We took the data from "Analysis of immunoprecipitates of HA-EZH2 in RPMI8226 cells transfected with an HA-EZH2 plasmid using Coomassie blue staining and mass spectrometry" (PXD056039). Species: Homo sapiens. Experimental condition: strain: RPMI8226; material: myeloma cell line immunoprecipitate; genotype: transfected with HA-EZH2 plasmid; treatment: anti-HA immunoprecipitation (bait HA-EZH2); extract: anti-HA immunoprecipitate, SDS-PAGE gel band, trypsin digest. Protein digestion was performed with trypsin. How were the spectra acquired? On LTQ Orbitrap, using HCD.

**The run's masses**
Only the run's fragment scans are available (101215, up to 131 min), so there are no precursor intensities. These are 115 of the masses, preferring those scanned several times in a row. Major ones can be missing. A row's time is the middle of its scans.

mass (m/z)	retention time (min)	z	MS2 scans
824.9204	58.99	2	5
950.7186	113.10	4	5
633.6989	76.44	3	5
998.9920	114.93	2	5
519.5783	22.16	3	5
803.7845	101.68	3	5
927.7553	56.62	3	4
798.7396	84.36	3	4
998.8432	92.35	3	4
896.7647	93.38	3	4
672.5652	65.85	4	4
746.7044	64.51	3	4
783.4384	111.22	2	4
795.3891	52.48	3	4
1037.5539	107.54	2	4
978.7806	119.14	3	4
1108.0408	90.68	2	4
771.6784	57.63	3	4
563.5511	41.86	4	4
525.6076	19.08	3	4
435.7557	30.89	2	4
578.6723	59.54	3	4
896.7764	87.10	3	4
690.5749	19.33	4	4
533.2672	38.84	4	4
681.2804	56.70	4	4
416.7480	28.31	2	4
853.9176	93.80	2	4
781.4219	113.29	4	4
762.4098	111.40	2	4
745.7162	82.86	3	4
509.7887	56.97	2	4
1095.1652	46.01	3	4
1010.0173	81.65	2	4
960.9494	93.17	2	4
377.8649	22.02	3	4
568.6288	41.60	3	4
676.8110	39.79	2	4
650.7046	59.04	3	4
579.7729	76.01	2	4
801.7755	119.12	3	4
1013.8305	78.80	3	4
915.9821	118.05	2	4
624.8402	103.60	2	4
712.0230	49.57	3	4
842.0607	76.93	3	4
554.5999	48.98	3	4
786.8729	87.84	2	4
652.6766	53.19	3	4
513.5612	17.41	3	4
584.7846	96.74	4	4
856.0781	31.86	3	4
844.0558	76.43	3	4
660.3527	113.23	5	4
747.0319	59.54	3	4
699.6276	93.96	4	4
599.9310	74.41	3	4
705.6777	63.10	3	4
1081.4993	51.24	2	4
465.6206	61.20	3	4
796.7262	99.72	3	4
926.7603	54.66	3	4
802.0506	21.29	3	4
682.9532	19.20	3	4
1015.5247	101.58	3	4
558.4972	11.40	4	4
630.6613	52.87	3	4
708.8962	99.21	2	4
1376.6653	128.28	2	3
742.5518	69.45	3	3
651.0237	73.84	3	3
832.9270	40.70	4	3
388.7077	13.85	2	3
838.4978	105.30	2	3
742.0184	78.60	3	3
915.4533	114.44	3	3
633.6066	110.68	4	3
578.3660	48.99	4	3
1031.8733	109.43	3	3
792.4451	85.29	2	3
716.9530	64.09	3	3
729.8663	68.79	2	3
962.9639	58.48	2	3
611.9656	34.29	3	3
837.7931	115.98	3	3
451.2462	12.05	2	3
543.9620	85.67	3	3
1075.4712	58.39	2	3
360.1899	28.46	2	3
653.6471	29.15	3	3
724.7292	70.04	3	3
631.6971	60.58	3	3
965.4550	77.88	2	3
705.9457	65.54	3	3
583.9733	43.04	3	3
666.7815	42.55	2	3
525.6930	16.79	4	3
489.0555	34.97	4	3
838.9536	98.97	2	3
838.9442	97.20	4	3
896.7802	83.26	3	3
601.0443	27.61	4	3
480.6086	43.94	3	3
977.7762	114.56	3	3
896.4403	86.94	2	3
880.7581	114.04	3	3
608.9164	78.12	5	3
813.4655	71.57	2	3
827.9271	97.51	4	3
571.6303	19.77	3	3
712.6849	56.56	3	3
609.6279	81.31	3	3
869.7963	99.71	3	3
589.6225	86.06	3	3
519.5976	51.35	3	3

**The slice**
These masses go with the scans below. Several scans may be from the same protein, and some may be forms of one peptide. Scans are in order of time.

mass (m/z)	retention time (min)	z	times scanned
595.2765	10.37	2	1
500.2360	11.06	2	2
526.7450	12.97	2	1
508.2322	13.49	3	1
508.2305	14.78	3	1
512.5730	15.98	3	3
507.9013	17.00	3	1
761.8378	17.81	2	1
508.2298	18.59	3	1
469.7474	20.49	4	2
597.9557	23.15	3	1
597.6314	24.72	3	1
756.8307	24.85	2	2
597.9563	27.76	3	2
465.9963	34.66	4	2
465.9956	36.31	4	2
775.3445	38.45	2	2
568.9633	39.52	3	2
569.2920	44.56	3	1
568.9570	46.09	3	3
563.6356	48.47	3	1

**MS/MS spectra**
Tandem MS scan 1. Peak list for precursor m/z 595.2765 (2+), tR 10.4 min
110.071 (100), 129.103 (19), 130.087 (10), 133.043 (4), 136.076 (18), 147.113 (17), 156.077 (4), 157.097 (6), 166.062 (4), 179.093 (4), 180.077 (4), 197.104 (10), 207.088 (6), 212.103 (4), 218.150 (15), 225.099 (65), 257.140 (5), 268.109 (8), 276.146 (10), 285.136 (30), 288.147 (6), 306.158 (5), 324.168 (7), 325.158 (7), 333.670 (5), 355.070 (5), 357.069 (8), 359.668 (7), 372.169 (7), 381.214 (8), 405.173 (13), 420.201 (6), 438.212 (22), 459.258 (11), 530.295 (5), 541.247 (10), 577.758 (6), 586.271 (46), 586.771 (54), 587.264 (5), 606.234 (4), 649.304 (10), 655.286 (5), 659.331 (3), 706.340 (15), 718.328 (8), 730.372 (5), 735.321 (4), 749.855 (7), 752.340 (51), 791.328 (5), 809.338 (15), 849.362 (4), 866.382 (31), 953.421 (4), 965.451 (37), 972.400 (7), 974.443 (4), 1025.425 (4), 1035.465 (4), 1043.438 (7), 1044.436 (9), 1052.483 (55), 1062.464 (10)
ID: HSVNPNC(cam)YAK (99%)
Protein: Histone-lysine N-methyltransferase EZH2 (EZH2, Q15910) (or a close relative)
Identified fragments: 110.071 imm. H, 129.103 y1-H2O, 130.087 y1-NH3, 133.043 imm. C(cam), 136.076 imm. Y, 147.113 y1, 197.104 a2, 207.088 b2-H2O, 212.103 int(NP), 218.150 y2, 225.099 b2, 306.158 b3-H2O, 324.168 b3, 325.158 b6++, 381.214 y3, 405.173 b7++, 420.201 b4-H2O, 438.212 b4, 541.247 y4, 586.271 precursor-H2O++, 586.771 precursor-H2O++ M+1, 606.234 int(PNC(cam)YA), 649.304 b6, 655.286 y5, 735.321 y6-NH3, 752.340 y6, 791.328 b7-H2O, 809.338 b7, 849.362 y7-NH3, 866.382 y7, 965.451 y8, 972.400 b8, 1025.425 b9-H2O, 1035.465 y9-NH3, 1043.438 b9, 1044.436 b9 M+1, 1052.483 y9

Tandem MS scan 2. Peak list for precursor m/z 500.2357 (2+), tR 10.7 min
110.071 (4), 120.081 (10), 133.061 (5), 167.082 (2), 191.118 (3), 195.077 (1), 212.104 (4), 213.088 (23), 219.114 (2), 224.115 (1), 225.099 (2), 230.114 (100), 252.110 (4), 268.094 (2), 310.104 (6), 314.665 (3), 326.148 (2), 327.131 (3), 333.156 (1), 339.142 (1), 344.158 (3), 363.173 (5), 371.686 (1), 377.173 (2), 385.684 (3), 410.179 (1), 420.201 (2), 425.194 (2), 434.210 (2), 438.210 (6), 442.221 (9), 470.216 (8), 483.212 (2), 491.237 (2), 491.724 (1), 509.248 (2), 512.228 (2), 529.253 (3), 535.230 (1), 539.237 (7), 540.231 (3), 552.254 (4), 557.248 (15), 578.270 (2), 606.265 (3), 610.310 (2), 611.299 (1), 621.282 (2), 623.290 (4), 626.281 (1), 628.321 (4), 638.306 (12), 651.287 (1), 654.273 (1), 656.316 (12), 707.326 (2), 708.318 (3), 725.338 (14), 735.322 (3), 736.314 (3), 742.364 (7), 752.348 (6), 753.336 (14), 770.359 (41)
ID: FANHSVNPN (99%)
Protein: Histone-lysine N-methyltransferase EZH2 (EZH2, Q15910) (or a close relative)
Identified fragments: 110.071 imm. H, 120.081 imm. F, 133.061 y1, 191.118 a2, 212.104 y2-H2O, 213.088 y2-NH3, 219.114 b2, 224.115 int(NH-CO), 225.099 int(HS), 230.114 y2, 252.110 int(NH), 326.148 y3-H2O, 327.131 y3-NH3, 333.156 b3, 339.142 int(NHS), 344.158 y3, 377.173 b7-NH3++, 385.684 b7++, 410.179 int(ANHS), 434.210 b8++, 438.210 int(NHSV), 442.221 a4, 470.216 b4, 491.724 precursor-NH3++, 529.253 a5, 539.237 b5-H2O, 557.248 b5, 628.321 a6, 638.306 b6-H2O, 656.316 b6, 742.364 a7, 752.348 b7-H2O, 753.336 b7-NH3, 770.359 b7

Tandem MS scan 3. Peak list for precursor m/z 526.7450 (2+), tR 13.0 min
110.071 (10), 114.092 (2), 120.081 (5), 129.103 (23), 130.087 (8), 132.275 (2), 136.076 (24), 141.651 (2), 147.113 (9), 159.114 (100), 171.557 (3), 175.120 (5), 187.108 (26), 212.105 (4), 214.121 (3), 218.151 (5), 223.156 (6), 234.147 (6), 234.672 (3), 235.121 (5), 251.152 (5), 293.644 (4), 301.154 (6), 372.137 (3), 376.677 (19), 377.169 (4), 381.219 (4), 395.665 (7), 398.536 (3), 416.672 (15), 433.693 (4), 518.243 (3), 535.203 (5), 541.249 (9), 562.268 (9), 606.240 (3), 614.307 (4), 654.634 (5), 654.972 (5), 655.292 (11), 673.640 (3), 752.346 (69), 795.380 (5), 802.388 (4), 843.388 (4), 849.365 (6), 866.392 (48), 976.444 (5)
Relative to scan 1, this peptide measures about 137.06 Da lighter. Recurring here: scan 1's y1, y2, y3, y4, y5, y6 and y7. Moved by the same mass: scan 1's b3 to 187.108 (b2 here), b4 to 301.154 (b3 here).
ID: SVNPNC(cam)YAK (99%)
Protein: Histone-lysine N-methyltransferase EZH2 (EZH2, Q15910) (or a close relative)
Identified fragments: 129.103 y1-H2O, 130.087 y1-NH3, 136.076 imm. Y, 147.113 y1, 159.114 a2, 187.108 b2, 212.105 int(NP), 214.121 int(VN), 218.151 y2, 301.154 b3, 372.137 int(PNC(cam)), 376.677 y6++, 381.219 y3, 433.693 y7++, 518.243 precursor-NH3++, 535.203 int(PNC(cam)Y), 541.249 y4, 606.240 int(PNC(cam)YA), 655.292 y5, 752.346 y6, 849.365 y7-NH3, 866.392 y7

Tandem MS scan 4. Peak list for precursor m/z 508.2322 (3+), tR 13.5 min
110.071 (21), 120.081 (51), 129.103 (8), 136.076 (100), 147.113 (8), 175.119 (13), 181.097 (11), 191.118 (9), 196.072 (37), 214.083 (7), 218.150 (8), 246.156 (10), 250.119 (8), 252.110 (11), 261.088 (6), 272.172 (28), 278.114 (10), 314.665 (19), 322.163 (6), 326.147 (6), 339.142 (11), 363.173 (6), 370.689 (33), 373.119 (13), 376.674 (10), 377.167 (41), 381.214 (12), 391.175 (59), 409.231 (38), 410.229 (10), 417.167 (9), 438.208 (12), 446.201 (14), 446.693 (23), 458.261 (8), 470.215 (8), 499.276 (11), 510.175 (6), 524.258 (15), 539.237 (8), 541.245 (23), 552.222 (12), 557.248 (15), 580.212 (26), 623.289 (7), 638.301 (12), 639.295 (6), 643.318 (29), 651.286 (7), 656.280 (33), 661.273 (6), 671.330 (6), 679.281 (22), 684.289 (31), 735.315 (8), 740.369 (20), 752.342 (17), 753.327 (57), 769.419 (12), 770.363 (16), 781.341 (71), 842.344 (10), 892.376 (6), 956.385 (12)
Against scan 1, this peptide measures about 333.14 Da heavier. Recurring here: that scan's y1, y2, y3 and y4.
ID: FANHSVNPN(deam)C(cam)YAK (85%)
Protein: Histone-lysine N-methyltransferase EZH2 (EZH2, Q15910) (or a close relative)
Identified fragments: 110.071 imm. H, 120.081 imm. F, 129.103 y1-H2O, 136.076 imm. Y, 147.113 y1, 191.118 a2, 218.150 y2, 339.142 int(NHS), 373.119 int(PN(deam)C(cam)), 376.674 b7-H2O++, 377.167 y6++, 381.214 y3, 438.208 int(NHSV), 470.215 b4, 539.237 b5-H2O, 541.245 y4, 557.248 b5, 638.301 b6-H2O, 639.295 b6-NH3, 752.342 b7-H2O, 753.327 y6, 770.363 b7

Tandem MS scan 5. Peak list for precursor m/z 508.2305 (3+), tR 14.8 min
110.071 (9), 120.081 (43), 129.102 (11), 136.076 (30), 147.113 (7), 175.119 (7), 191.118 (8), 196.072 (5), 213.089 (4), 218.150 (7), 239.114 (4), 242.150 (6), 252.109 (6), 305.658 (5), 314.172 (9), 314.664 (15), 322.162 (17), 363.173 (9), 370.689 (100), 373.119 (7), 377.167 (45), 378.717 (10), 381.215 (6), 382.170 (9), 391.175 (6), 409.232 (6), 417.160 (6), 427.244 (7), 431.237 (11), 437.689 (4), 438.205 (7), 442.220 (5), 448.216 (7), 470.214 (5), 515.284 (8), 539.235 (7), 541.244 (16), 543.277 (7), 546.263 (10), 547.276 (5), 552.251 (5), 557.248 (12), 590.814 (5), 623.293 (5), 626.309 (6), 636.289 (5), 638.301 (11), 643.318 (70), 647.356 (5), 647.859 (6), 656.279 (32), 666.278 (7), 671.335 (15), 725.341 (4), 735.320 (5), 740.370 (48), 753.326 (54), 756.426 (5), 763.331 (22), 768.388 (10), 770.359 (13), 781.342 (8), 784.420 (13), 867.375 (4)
The same precursor as scan 4. Shared peaks include that scan's b5, b7, y1, y2, y3, y4, y6 and y6++.
ID: FANHSVNPN(deam)C(cam)YAK (99%)
Protein: Histone-lysine N-methyltransferase EZH2 (EZH2, Q15910) (or a close relative)
Identified fragments: 110.071 imm. H, 120.081 imm. F, 129.102 y1-H2O, 136.076 imm. Y, 147.113 y1, 191.118 a2, 218.150 y2, 373.119 int(PN(deam)C(cam)), 377.167 y6++, 381.215 y3, 442.220 a4, 470.214 b4, 539.235 b5-H2O, 541.244 y4, 557.248 b5, 638.301 b6-H2O, 656.279 y5, 753.326 y6, 770.359 b7, 867.375 y7

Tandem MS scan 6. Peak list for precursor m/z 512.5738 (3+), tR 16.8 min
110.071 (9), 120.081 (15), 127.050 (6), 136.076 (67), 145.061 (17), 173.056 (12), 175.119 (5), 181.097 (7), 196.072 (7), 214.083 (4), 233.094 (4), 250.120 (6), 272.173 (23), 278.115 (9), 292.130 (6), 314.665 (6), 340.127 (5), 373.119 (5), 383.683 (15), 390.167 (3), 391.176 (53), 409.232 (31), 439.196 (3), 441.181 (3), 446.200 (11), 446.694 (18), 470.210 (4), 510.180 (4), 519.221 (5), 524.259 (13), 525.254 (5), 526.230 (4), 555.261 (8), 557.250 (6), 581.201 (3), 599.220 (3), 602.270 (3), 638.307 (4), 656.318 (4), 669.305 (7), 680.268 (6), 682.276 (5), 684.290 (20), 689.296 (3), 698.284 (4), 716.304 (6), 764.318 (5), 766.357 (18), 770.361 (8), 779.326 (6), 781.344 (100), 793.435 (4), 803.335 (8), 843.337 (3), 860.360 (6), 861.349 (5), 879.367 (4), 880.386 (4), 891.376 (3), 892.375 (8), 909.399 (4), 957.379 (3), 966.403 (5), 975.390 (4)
Relative to scan 4, this peptide measures about 13.02 Da heavier. Shared peaks include scan 4's b5 and b7. Shifted by that mass, divided by the ion's charge: scan 4's y6 to 766.357, y6++ to 383.683.
ID: FANHSVNPNC(pam)YAK (60%)
Protein: Histone-lysine N-methyltransferase EZH2 (EZH2, Q15910) (or a close relative), if the peptide is right
Identified fragments: 110.071 imm. H, 120.081 imm. F, 136.076 imm. Y, 383.683 y6++, 555.261 y4, 557.250 b5, 638.307 b6-H2O, 656.318 b6, 669.305 y5, 766.357 y6, 770.361 b7

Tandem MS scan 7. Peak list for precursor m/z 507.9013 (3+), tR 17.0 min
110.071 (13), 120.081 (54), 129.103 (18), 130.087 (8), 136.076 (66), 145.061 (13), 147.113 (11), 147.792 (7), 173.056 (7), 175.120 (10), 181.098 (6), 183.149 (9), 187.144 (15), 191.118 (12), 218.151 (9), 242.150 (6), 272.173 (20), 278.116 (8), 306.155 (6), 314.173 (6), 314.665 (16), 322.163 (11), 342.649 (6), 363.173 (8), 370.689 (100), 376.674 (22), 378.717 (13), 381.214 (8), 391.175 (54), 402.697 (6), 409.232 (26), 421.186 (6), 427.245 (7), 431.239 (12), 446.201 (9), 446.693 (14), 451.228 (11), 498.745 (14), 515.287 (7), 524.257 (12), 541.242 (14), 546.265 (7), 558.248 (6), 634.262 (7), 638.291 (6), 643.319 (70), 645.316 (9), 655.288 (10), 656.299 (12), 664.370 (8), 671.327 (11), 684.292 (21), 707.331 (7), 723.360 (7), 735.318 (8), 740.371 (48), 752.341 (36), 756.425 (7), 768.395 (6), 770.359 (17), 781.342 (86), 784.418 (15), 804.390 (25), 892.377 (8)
Relative to scan 5, this peptide measures about 0.99 Da lighter. The peaks in common include that scan's b7, y1, y2, y3 and y4. Moved by the same mass, divided by the ion's charge: that scan's y5 to 655.288, y6 to 752.341, y6++ to 376.674.
ID: FANHSVNPNC(cam)YAK (99%)
Protein: Histone-lysine N-methyltransferase EZH2 (EZH2, Q15910) (or a close relative)
Identified fragments: 110.071 imm. H, 120.081 imm. F, 129.103 y1-H2O, 130.087 y1-NH3, 136.076 imm. Y, 147.113 y1, 191.118 a2, 218.151 y2, 376.674 y6++, 381.214 y3, 541.242 y4, 655.288 y5, 735.318 y6-NH3, 752.341 y6, 770.359 b7

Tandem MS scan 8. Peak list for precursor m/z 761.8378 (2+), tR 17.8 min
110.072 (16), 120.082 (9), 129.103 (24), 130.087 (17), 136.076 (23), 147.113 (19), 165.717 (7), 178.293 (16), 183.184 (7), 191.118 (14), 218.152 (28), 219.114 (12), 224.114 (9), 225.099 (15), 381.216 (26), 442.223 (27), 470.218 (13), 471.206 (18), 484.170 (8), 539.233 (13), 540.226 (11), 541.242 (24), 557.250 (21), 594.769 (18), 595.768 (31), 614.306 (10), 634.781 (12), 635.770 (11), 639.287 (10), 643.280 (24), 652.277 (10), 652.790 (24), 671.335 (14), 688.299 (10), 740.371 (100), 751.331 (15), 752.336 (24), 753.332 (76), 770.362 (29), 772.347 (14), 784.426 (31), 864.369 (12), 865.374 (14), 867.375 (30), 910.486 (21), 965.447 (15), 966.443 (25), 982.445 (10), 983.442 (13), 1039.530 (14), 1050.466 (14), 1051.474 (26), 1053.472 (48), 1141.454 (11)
Same neutral mass as scan 5, in a different charge state, but 3 min later. The peaks in common include that scan's b5, b7, y1, y2, y3, y4, y6 and y7.
ID: FANHSVNPN(deam)C(cam)YAK (98%)
Protein: Histone-lysine N-methyltransferase EZH2 (EZH2, Q15910) (or a close relative)
Identified fragments: 110.072 imm. H, 120.082 imm. F, 129.103 y1-H2O, 130.087 y1-NH3, 136.076 imm. Y, 147.113 y1, 191.118 a2, 218.152 y2, 219.114 b2, 225.099 int(HS), 381.216 y3, 442.223 a4, 470.218 b4, 539.233 b5-H2O, 540.226 b5-NH3, 541.242 y4, 557.250 b5, 595.768 y10++, 639.287 b6-NH3, 652.790 y11++, 753.332 y6, 770.362 b7, 867.375 y7, 966.443 y8, 982.445 b9, 1053.472 y9

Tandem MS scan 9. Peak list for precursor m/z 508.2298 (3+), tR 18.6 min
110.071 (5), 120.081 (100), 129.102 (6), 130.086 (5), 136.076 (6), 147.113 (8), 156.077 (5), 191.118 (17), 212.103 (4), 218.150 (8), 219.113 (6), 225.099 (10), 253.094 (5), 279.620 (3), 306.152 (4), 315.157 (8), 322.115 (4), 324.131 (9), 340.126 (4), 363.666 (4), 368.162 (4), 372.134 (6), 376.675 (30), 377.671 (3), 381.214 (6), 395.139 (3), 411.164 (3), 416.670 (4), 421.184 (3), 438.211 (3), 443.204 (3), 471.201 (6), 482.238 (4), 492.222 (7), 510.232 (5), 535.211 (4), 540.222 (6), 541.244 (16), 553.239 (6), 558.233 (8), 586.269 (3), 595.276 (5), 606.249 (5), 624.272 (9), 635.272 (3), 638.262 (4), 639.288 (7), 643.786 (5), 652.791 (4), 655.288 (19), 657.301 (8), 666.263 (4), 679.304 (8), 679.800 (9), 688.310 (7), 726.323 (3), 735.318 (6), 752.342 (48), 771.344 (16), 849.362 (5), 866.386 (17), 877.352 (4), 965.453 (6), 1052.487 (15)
Same precursor as scan 5, but 4 min later. A modification may sit on another residue here, which would move the fragments between the two sites. The peaks in common include scan 5's y1, y2, y3 and y4.
ID: FAN(deam)HSVNPNC(cam)YAK (99%)
Protein: Histone-lysine N-methyltransferase EZH2 (EZH2, Q15910) (or a close relative)
Identified fragments: 110.071 imm. H, 120.081 imm. F, 129.102 y1-H2O, 130.086 y1-NH3, 136.076 imm. Y, 147.113 y1, 191.118 a2, 212.103 int(NP), 218.150 y2, 219.113 b2, 225.099 int(HS), 253.094 int(N(deam)H), 279.620 b5++, 322.115 int(N(deam)HS-H2O), 324.131 int(AN(deam)H), 340.126 int(N(deam)HS), 368.162 y6-NH3++, 372.134 int(PNC(cam)), 376.675 y6++, 381.214 y3, 395.139 int(C(cam)YA), 411.164 int(AN(deam)HS), 438.211 int(HSVN), 443.204 a4, 471.201 b4, 540.222 b5-H2O, 541.244 y4, 558.233 b5, 586.269 y10-H2O++, 595.276 y10++, 638.262 y5-NH3, 639.288 b6-H2O, 643.786 y11-H2O++, 652.791 y11++, 655.288 y5, 657.301 b6, 679.304 y12-H2O++, 679.800 y12-NH3++, 688.310 y12++, 735.318 y6-NH3, 752.342 y6, 771.344 b7, 849.362 y7-NH3, 866.386 y7, 965.453 y8, 1052.487 y9

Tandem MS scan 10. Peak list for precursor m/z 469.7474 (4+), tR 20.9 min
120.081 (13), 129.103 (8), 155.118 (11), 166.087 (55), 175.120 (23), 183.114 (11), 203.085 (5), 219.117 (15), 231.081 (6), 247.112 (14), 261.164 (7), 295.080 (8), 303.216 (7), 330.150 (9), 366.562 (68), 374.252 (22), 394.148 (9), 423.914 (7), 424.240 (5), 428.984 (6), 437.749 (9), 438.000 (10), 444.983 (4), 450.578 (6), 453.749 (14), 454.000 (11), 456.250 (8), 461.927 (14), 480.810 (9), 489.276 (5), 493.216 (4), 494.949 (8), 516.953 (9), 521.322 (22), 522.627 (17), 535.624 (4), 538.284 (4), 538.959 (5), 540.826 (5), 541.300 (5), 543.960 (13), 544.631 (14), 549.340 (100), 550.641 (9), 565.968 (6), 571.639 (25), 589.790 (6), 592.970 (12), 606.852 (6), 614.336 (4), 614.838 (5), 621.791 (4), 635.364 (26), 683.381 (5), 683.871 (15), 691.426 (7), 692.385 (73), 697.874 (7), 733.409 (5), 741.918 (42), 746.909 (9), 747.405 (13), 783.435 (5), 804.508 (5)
ID: VM(ox)M(ox)VNGDHRIGIFAKR (99%)
Protein: Histone-lysine N-methyltransferase EZH2 (EZH2, Q15910)
Identified fragments: 120.081 imm. F, 175.120 y1, 183.114 b2-CH4SO, 219.117 a2, 247.112 b2, 261.164 y4++, 295.080 int(M(ox)M(ox)), 303.216 y2, 330.150 b3-CH4SO, 366.562 y9+++, 374.252 y3, 394.148 b3, 423.914 y11+++, 444.983 y15++++, 453.749 precursor-CH4SO++++, 454.000 precursor-CH4SO++++ M+1, 461.927 y12+++, 480.810 y8++, 493.216 b4, 494.949 y13+++, 521.322 y4, 540.826 y9-NH3++, 543.960 y14+++, 549.340 y9++, 592.970 y15+++, 606.852 y10++, 621.791 b11++, 635.364 y11++, 683.381 y12-H2O++, 683.871 y12-NH3++, 691.426 y6, 692.385 y12++, 733.409 y13-NH3++, 741.918 y13++, 804.508 y7

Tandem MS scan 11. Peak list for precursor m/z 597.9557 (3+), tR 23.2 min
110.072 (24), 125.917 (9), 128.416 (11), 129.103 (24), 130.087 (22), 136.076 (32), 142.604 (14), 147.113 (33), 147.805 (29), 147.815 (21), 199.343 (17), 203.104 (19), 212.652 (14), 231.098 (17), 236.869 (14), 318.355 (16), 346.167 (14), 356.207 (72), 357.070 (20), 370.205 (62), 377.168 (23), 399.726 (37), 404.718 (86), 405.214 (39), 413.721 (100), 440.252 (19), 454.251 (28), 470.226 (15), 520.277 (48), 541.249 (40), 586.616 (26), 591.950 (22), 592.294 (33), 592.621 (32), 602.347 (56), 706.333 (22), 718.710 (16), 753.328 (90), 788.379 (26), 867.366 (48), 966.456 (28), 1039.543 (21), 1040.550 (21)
Against scan 4, the neutral mass is about 269.17 Da heavier. The peaks in common include scan 4's y1, y4, y6 and y6++. Moved by the same mass: scan 4's b7 to 1039.543 (b9 here).
ID: IRFANHSVNPN(deam)C(cam)YAK (98%)
Protein: Histone-lysine N-methyltransferase EZH2 (EZH2, Q15910) (or a close relative)
Identified fragments: 110.072 imm. H, 129.103 y1-H2O, 130.087 y1-NH3, 136.076 imm. Y, 147.113 y1, 370.205 b6++, 377.168 y6++, 404.718 b7-H2O++, 413.721 b7++, 454.251 b8-H2O++, 520.277 b9++, 541.249 y4, 591.950 precursor-H2O+++, 602.347 b5, 706.333 b12++, 753.328 y6, 867.366 y7, 1039.543 b9, 1040.550 b9 M+1

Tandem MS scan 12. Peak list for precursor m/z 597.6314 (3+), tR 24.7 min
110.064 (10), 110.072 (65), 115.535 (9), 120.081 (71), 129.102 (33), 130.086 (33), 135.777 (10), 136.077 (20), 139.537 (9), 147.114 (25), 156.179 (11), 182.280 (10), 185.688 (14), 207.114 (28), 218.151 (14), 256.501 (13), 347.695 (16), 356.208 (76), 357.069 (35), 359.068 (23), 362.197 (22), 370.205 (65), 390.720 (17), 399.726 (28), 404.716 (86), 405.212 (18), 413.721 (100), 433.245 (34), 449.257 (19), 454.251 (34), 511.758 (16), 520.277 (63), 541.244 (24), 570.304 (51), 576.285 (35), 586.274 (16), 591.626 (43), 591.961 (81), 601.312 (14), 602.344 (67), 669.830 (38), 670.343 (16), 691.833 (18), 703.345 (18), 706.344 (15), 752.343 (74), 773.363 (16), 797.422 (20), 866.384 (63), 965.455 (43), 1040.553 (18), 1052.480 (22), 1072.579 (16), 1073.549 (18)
Compared with scan 11, the neutral mass is about 0.97 Da lighter. The peaks in common include scan 11's b5, b6++, b7++, b9++, y1 and y4. Shifted by that mass: that scan's y6 to 752.343, y7 to 866.384.
ID: IRFANHSVNPNC(cam)YAK (99%)
Protein: Histone-lysine N-methyltransferase EZH2 (EZH2, Q15910) (or a close relative)
Identified fragments: 110.072 imm. H, 120.081 imm. F, 129.102 y1-H2O, 130.086 y1-NH3, 136.077 imm. Y, 147.114 y1, 218.151 y2, 370.205 b6++, 404.716 b7-H2O++, 405.212 b7-NH3++, 413.721 b7++, 454.251 b8-H2O++, 520.277 b9++, 541.244 y4, 586.274 y10-H2O++, 591.626 precursor-H2O+++, 591.961 precursor-NH3+++, 602.344 b5, 752.343 y6, 866.384 y7, 965.455 y8, 1052.480 y9

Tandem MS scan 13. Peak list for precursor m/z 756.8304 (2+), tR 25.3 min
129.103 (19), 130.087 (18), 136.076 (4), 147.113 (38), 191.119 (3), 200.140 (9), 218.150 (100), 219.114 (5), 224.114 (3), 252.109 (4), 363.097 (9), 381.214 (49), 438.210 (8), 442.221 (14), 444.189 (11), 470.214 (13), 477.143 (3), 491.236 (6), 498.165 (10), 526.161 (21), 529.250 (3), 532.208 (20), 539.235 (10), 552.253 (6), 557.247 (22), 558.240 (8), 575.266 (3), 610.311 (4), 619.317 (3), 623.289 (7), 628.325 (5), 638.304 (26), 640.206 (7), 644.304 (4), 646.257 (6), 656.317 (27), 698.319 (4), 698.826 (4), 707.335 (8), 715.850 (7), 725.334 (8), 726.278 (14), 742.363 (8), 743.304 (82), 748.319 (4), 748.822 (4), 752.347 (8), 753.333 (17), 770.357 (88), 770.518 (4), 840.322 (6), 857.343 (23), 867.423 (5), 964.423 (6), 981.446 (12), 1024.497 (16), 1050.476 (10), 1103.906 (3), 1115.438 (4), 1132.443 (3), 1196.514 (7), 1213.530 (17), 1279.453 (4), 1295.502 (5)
Against scan 7, this peptide measures about 9.04 Da lighter. Shared peaks include scan 7's b7, y1, y2 and y3. Moved by the same mass: that scan's y4 to 532.208, y5 to 646.257, y6 to 743.304.
ID: FANHSVNPNC(triox)YAK (90%)
Protein: Histone-lysine N-methyltransferase EZH2 (EZH2, Q15910) (or a close relative)
Identified fragments: 129.103 y1-H2O, 130.087 y1-NH3, 136.076 imm. Y, 147.113 y1, 191.119 a2, 200.140 y2-H2O, 218.150 y2, 219.114 b2, 224.114 int(NH-CO), 252.109 int(NH), 363.097 int(PNC(triox)), 381.214 y3, 438.210 int(NHSV), 442.221 a4, 470.214 b4, 477.143 int(NPNC(triox)), 491.236 b9++, 526.161 int(PNC(triox)Y), 529.250 a5, 532.208 y4, 539.235 b5-H2O, 557.247 b5, 628.325 a6, 638.304 b6-H2O, 646.257 y5, 656.317 b6, 726.278 y6-NH3, 742.363 a7, 743.304 y6, 748.319 precursor-NH3++, 748.822 precursor-NH3++ M+1, 752.347 b7-H2O, 753.333 b7-NH3, 770.357 b7, 840.322 y7-NH3, 857.343 y7, 867.423 b8, 964.423 b9-NH3, 981.446 b9, 1132.443 b10, 1295.502 b11

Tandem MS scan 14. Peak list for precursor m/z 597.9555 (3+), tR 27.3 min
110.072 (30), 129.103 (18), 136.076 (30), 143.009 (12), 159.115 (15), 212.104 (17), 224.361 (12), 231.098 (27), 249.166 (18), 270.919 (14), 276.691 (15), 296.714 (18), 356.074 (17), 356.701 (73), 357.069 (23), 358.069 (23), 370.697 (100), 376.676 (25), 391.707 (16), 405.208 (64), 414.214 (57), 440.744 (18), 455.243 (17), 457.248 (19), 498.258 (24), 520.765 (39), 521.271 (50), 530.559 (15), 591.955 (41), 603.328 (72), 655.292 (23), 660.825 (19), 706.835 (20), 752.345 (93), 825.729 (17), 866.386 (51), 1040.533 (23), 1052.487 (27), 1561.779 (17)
Relative to scan 12, the neutral mass is about 0.97 Da heavier. The peaks in common include that scan's y6, y7 and y9. Shifted by that mass, divided by the ion's charge: scan 12's b5 to 603.328, b6++ to 370.697, b7++ to 414.214, b9++ to 520.765.
ID: IRFAN(deam)HSVNPNC(cam)YAK (85%)
Protein: Histone-lysine N-methyltransferase EZH2 (EZH2, Q15910) (or a close relative)
Identified fragments: 110.072 imm. H, 129.103 y1-H2O, 136.076 imm. Y, 212.104 int(NP), 370.697 b6++, 376.676 y6++, 405.208 b7-H2O++, 414.214 b7++, 520.765 b9++, 521.271 b9++ M+1, 591.955 precursor-H2O+++, 603.328 b5, 655.292 y5, 752.345 y6, 866.386 y7, 1040.533 b9, 1052.487 y9

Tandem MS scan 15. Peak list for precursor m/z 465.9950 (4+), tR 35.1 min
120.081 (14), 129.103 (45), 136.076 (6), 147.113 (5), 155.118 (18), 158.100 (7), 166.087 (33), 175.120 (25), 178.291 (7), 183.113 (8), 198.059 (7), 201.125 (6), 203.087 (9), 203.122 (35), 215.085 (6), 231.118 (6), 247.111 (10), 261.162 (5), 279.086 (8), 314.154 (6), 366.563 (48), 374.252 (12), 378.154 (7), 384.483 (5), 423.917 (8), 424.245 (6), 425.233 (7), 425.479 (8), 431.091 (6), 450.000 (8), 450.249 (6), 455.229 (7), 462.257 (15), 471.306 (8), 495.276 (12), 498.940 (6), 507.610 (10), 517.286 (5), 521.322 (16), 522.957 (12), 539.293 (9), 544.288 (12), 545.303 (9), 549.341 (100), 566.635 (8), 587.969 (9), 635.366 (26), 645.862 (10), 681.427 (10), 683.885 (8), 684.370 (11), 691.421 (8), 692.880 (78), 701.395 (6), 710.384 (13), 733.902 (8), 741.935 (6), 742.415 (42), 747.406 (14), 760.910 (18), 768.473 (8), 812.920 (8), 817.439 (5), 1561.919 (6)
Compared with scan 10, this peptide measures about 15.01 Da lighter. Shared peaks include that scan's y3, y4, y4++, y6, y9++, y9+++, y11++ and y11+++. Moved by the same mass, divided by the ion's charge: scan 10's y15+++ to 587.969.
ID: VMM(ox)VN(deam)GDHRIGIFAKR (70%); or VM(ox)MVN(deam)GDHRIGIFAKR (25%)
Protein: Histone-lysine N-methyltransferase EZH2 (EZH2, Q15910)
Identified fragments (best match): 120.081 imm. F, 175.120 y1, 203.122 a2, 231.118 b2, 247.111 int(M(ox)V), 261.162 y4++, 279.086 int(MM(ox)), 314.154 b3-CH4SO, 366.563 y9+++, 374.252 y3, 378.154 b3, 423.917 y11+++, 450.000 precursor-CH4SO++++, 450.249 precursor-CH4SO++++ M+1, 462.257 y12+++, 495.276 y13+++, 521.322 y4, 544.288 y14+++, 549.341 y9++, 587.969 y15+++, 635.366 y11++, 684.370 y12-NH3++, 691.421 y6, 692.880 y12++, 733.902 y13-NH3++, 742.415 y13++

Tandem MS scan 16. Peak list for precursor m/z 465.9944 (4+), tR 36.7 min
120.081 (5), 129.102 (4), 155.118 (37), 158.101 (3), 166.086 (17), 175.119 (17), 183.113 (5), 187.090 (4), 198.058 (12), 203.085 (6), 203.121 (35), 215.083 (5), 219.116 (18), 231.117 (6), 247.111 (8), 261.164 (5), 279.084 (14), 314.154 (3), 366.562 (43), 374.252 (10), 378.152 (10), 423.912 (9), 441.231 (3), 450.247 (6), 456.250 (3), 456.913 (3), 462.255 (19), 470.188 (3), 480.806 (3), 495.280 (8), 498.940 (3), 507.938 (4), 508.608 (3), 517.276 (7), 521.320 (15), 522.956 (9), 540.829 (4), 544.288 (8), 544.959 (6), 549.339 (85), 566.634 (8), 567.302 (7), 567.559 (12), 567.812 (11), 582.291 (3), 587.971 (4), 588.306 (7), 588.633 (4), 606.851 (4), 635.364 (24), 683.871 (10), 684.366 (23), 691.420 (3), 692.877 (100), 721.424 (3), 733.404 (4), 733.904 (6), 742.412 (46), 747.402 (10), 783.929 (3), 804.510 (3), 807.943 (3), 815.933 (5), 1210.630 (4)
Relative to scan 10, this peptide measures about 15.01 Da lighter. Recurring here: scan 10's y6, y7, y8++, y9++, y9+++, y10++, y11++ and y11+++. Moved by the same mass, divided by the ion's charge: scan 10's y15+++ to 587.971, y15++++ to 441.231.
ID: VMM(ox)VN(deam)GDHRIGIFAKR (90%); or VM(ox)MVN(deam)GDHRIGIFAKR (10%)
Protein: Histone-lysine N-methyltransferase EZH2 (EZH2, Q15910)
Identified fragments (best match): 120.081 imm. F, 175.119 y1, 203.121 a2, 219.116 int(M(ox)V-CO), 231.117 b2, 247.111 int(M(ox)V), 261.164 y4++, 279.084 int(MM(ox)), 314.154 b3-CH4SO, 366.562 y9+++, 374.252 y3, 378.152 b3, 423.912 y11+++, 441.231 y15++++, 462.255 y12+++, 480.806 y8++, 495.280 y13+++, 521.320 y4, 540.829 y9-NH3++, 544.288 y14+++, 549.339 y9++, 587.971 y15+++, 588.306 y15+++ M+1, 606.851 y10++, 635.364 y11++, 683.871 y12-H2O++, 684.366 y12-NH3++, 691.420 y6, 692.877 y12++, 733.404 y13-H2O++, 733.904 y13-NH3++, 742.412 y13++, 783.929 y14-CH4SO++, 804.510 y7, 815.933 y14++

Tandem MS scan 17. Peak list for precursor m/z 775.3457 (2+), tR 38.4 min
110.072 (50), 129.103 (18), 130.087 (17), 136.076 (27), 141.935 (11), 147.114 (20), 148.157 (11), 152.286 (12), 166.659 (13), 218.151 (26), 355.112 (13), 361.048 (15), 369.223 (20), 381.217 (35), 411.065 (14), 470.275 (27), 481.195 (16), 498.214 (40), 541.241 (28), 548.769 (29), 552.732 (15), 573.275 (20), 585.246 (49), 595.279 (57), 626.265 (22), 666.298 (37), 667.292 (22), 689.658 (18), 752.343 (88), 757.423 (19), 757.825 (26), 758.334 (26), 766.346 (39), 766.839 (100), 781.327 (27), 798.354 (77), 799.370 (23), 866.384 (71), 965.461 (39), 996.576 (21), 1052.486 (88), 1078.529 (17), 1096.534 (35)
Compared with scan 7, the neutral mass is about 27.99 Da heavier. Shared peaks include scan 7's y1, y2, y3, y4 and y6. Moved by the same mass: that scan's b7 to 798.354.
ID: (fo)-FANHSVNPNC(cam)YAK (75%)
Protein: Histone-lysine N-methyltransferase EZH2 (EZH2, Q15910) (or a close relative), if the peptide is right
Identified fragments: 110.072 imm. H, 129.103 y1-H2O, 130.087 y1-NH3, 136.076 imm. Y, 147.114 y1, 218.151 y2, 381.217 y3, 481.195 b4-NH3, 498.214 b4, 541.241 y4, 585.246 b5, 595.279 y10++, 666.298 b6-H2O, 667.292 b6-NH3, 752.343 y6, 766.346 precursor-H2O++, 766.839 precursor-NH3++, 781.327 b7-NH3, 798.354 b7, 866.384 y7, 965.461 y8, 1052.486 y9

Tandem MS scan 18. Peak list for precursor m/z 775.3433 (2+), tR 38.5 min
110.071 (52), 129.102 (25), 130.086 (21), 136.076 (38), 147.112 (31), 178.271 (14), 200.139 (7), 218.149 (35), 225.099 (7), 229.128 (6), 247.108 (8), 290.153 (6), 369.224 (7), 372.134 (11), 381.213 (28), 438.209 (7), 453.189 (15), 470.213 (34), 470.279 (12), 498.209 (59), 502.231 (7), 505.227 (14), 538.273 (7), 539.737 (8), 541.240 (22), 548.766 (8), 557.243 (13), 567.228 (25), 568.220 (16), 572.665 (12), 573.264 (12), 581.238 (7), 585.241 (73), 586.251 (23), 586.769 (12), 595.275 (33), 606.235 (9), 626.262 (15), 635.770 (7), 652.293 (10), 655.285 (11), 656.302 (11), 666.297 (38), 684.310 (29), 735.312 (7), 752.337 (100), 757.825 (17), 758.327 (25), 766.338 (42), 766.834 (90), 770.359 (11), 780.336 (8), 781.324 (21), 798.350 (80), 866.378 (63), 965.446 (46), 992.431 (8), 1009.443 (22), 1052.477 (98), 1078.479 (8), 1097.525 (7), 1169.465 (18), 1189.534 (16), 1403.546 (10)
Compared with scan 7, this peptide measures about 27.99 Da heavier. Shared peaks include scan 7's y1, y2, y3, y4, y5 and y6. Moved by the same mass: that scan's b7 to 798.350.
ID: (fo)-FANHSVNPNC(cam)YAK (85%)
Protein: Histone-lysine N-methyltransferase EZH2 (EZH2, Q15910) (or a close relative)
Identified fragments: 110.071 imm. H, 129.102 y1-H2O, 130.086 y1-NH3, 136.076 imm. Y, 147.112 y1, 200.139 y2-H2O, 218.149 y2, 225.099 int(HS), 247.108 b2, 372.134 int(PNC(cam)), 381.213 y3, 438.209 int(NHSV), 470.213 a4, 498.209 b4, 505.227 b9++, 541.240 y4, 557.243 a5, 567.228 b5-H2O, 568.220 b5-NH3, 585.241 b5, 595.275 y10++, 606.235 int(PNC(cam)YA), 652.293 y11++, 655.285 y5, 666.297 b6-H2O, 684.310 b6, 735.312 y6-NH3, 752.337 y6, 766.338 precursor-H2O++, 766.834 precursor-NH3++, 770.359 a7, 780.336 b7-H2O, 781.324 b7-NH3, 798.350 b7, 866.378 y7, 965.446 y8, 1009.443 b9, 1052.477 y9, 1169.465 b10, 1189.534 y10

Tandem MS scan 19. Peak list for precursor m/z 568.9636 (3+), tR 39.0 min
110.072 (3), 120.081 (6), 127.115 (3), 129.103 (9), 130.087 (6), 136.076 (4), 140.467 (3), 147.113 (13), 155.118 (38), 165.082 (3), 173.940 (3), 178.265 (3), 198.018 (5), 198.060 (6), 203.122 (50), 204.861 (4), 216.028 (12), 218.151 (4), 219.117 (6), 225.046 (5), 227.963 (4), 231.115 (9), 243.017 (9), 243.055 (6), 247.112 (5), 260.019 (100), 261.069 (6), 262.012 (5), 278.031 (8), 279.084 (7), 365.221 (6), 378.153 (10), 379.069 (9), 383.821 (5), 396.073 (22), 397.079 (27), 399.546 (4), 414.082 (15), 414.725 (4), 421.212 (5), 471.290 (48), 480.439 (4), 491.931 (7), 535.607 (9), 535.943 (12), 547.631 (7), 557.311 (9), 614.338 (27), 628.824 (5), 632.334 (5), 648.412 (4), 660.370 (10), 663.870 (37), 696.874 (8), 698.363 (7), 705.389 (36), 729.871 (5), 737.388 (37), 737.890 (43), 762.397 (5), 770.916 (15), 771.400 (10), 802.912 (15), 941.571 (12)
ID: VMM(ox)VNGDHRIGIFAK with an M+1 precursor (98%)
Protein: Histone-lysine N-methyltransferase EZH2 (EZH2, Q15910)
Identified fragments: 110.072 imm. H, 120.081 imm. F, 129.103 y1-H2O, 130.087 y1-NH3, 147.113 y1, 203.122 a2, 218.151 y2, 231.115 b2, 365.221 y3, 378.153 b3, 471.290 y8++, 491.931 y13+++, 535.607 y14+++, 535.943 y14+++ M+1, 557.311 y10++, 614.338 y11++, 648.412 y6, 663.870 y12++, 705.389 y13-CH4SO++, 737.388 y13++, 737.890 y13++ M+1, 802.912 y14++, 941.571 y8

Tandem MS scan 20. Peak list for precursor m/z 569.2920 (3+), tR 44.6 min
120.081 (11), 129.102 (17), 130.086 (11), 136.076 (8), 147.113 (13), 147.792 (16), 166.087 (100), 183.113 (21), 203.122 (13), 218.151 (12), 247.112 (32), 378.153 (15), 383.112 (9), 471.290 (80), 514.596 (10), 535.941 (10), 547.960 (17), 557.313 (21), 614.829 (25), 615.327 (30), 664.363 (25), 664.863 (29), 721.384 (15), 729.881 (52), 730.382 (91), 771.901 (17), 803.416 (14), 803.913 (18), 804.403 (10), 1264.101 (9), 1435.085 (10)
ID: VM(ox)MVN(deam)GDHRIGIFAK with an M+1 precursor (90%)
Protein: Histone-lysine N-methyltransferase EZH2 (EZH2, Q15910)
Identified fragments: 120.081 imm. F, 129.102 y1-H2O, 130.086 y1-NH3, 147.113 y1, 183.113 y3++, 218.151 y2, 247.112 b2, 378.153 b3, 471.290 y8++, 557.313 y10++, 614.829 y11++, 615.327 y11++ M+1, 664.363 y12++, 664.863 y12++ M+1, 729.881 y13++, 730.382 y13++ M+1

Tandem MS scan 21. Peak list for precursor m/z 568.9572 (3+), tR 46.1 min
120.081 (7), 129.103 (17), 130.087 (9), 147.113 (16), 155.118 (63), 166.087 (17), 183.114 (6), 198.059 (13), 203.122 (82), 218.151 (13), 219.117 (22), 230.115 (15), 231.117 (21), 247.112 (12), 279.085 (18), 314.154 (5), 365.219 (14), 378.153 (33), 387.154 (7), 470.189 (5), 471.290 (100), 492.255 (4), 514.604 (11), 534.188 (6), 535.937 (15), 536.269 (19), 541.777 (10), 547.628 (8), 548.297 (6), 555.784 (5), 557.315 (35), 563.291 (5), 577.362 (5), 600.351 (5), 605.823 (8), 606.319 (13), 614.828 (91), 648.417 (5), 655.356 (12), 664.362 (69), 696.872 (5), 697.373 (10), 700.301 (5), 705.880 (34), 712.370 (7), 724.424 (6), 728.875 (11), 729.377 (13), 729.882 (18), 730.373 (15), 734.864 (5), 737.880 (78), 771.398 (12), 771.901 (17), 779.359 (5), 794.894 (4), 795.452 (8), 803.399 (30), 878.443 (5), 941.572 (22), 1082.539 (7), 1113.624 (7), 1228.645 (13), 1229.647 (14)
Compared with scan 16, this peptide measures about 156.10 Da lighter. The peaks in common include that scan's b2 and b3. Moved by the same mass, divided by the ion's charge: scan 16's y3 to 218.151 (y2 here), y4 to 365.219 (y3 here), y4++ to 183.114 (y3++ here), y9++ to 471.290 (y8++ here), y11++ to 557.315 (y10++ here).
ID: VMM(ox)VN(deam)GDHRIGIFAK (70%); or VM(ox)MVN(deam)GDHRIGIFAK (25%)
Protein: Histone-lysine N-methyltransferase EZH2 (EZH2, Q15910)
Identified fragments (best match): 120.081 imm. F, 129.103 y1-H2O, 130.087 y1-NH3, 147.113 y1, 183.114 y3++, 203.122 a2, 218.151 y2, 219.117 int(M(ox)V-CO), 231.117 b2, 247.112 int(M(ox)V), 279.085 int(MM(ox)), 314.154 b3-CH4SO, 365.219 y3, 378.153 b3, 387.154 int(VN(deam)GD), 471.290 y8++, 492.255 y13+++, 535.937 y14+++, 536.269 y14+++ M+1, 547.628 precursor-CH4SO+++, 557.315 y10++, 605.823 y11-H2O++, 606.319 y11-NH3++, 614.828 y11++, 655.356 y12-H2O++, 664.362 y12++, 700.301 b7-CH4SO, 705.880 y13-CH4SO++, 728.875 y13-H2O++, 729.377 y13-H2O++ M+1, 729.882 y13-H2O++ M+2, 737.880 y13++, 771.398 y14-CH4SO++, 771.901 y14-CH4SO++ M+1, 794.894 y14-NH3++, 803.399 y14++, 941.572 y8, 1113.624 y10, 1228.645 y11, 1229.647 y11 M+1

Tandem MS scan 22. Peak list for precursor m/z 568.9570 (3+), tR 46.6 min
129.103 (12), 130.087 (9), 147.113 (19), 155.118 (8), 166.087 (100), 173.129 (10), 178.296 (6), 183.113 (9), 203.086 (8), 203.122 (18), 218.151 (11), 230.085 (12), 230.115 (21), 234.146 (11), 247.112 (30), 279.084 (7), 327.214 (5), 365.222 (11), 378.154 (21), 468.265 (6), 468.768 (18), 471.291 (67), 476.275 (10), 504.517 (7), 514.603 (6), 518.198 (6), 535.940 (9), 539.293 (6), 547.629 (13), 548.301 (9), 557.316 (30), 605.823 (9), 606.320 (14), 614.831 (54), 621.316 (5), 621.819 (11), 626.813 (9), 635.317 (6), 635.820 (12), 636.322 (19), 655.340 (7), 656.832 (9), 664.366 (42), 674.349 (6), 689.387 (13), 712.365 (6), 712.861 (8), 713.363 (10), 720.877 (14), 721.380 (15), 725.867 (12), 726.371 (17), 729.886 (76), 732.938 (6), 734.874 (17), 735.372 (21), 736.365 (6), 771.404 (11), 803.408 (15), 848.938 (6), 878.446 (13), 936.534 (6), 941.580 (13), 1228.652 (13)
Relative to scan 16, this peptide measures about 156.10 Da lighter. The peaks in common include that scan's b3. Moved by the same mass, divided by the ion's charge: scan 16's y3 to 218.151 (y2 here), y4 to 365.222 (y3 here), y4++ to 183.113 (y3++ here), y9++ to 471.291 (y8++ here), y11++ to 557.316 (y10++ here).
ID: VM(ox)MVN(deam)GDHRIGIFAK (99%)
Protein: Histone-lysine N-methyltransferase EZH2 (EZH2, Q15910)
Identified fragments: 129.103 y1-H2O, 130.087 y1-NH3, 147.113 y1, 183.113 y3++, 218.151 y2, 247.112 b2, 279.084 int(M(ox)M), 327.214 int(RIG), 365.222 y3, 378.154 b3, 471.291 y8++, 535.940 y14+++, 547.629 precursor-CH4SO+++, 557.316 y10++, 605.823 y11-H2O++, 606.320 y11-NH3++, 614.831 y11++, 664.366 y12++, 720.877 y13-H2O++, 721.380 y13-H2O++ M+1, 729.886 y13++, 771.404 y14-CH4SO++, 803.408 y14++, 941.580 y8, 1228.652 y11

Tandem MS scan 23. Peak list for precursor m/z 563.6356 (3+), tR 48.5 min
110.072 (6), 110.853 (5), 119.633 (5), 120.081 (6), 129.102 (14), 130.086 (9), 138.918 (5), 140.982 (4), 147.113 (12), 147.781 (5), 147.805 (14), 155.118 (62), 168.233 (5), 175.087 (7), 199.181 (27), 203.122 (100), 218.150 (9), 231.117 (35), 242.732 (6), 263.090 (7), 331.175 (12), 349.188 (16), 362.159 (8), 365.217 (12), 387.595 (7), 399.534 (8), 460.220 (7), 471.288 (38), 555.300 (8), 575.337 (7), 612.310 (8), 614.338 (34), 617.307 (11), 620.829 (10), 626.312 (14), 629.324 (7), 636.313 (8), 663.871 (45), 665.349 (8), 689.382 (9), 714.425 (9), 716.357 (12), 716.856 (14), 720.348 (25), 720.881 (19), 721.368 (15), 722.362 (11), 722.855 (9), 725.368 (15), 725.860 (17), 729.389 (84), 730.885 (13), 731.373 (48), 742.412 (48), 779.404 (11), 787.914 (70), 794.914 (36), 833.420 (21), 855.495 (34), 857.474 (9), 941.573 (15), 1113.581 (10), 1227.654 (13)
ID: VMMVNGDHRIGIFAK with an M+1 precursor (90%)
Protein: Histone-lysine N-methyltransferase EZH2 (EZH2, Q15910)
Identified fragments: 110.072 imm. H, 120.081 imm. F, 129.102 y1-H2O, 130.086 y1-NH3, 147.113 y1, 203.122 a2, 218.150 y2, 231.117 b2, 263.090 int(MM), 362.159 b3, 365.217 y3, 471.288 y8++, 614.338 y11++, 663.871 y12++, 720.881 y13-NH3++, 729.389 y13++, 794.914 y14++, 941.573 y8, 1227.654 y11

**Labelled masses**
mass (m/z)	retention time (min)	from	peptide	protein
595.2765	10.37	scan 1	HSVNPNC(cam)YAK	EZH2 (or a close relative)
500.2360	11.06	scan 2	FANHSVNPN	EZH2 (or a close relative)
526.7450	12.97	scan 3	SVNPNC(cam)YAK	EZH2 (or a close relative)
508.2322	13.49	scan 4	FANHSVNPN(deam)C(cam)YAK	EZH2 (or a close relative)
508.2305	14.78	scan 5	FANHSVNPN(deam)C(cam)YAK	EZH2 (or a close relative)
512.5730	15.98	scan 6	FANHSVNPNC(pam)YAK (uncertain)	EZH2 (or a close relative), if the peptide is right
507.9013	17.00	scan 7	FANHSVNPNC(cam)YAK	EZH2 (or a close relative)
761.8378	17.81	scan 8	FANHSVNPN(deam)C(cam)YAK	EZH2 (or a close relative)
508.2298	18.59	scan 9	FAN(deam)HSVNPNC(cam)YAK	EZH2 (or a close relative)
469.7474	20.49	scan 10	VM(ox)M(ox)VNGDHRIGIFAKR	EZH2
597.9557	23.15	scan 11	IRFANHSVNPN(deam)C(cam)YAK	EZH2 (or a close relative)
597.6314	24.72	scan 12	IRFANHSVNPNC(cam)YAK	EZH2 (or a close relative)
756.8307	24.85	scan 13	FANHSVNPNC(triox)YAK	EZH2 (or a close relative)
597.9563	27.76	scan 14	IRFAN(deam)HSVNPNC(cam)YAK	EZH2 (or a close relative)
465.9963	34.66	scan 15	VMM(ox)VN(deam)GDHRIGIFAKR (site uncertain)	EZH2
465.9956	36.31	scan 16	VMM(ox)VN(deam)GDHRIGIFAKR (site uncertain)	EZH2
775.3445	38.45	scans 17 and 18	(fo)-FANHSVNPNC(cam)YAK	EZH2 (or a close relative)
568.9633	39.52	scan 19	VMM(ox)VNGDHRIGIFAK with an M+1 precursor	EZH2
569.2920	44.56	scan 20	VM(ox)MVN(deam)GDHRIGIFAK with an M+1 precursor	EZH2
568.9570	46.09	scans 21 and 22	VM(ox)MVN(deam)GDHRIGIFAK	EZH2
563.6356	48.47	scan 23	VMMVNGDHRIGIFAK with an M+1 precursor	EZH2

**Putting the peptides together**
- Scans 1, 2, 3, 4, 5, 7, 8, 9, 10, 11, 12, 13, 14, 15, 16, 18, 19, 20, 21, 22 and 23: 7 peptides of Histone-lysine N-methyltransferase EZH2 (EZH2, Q15910). These scans cover residues 684-714 of its 746 residues. 5 of the peptides could also come from a close relative. Scans 6 and 17 may belong here too.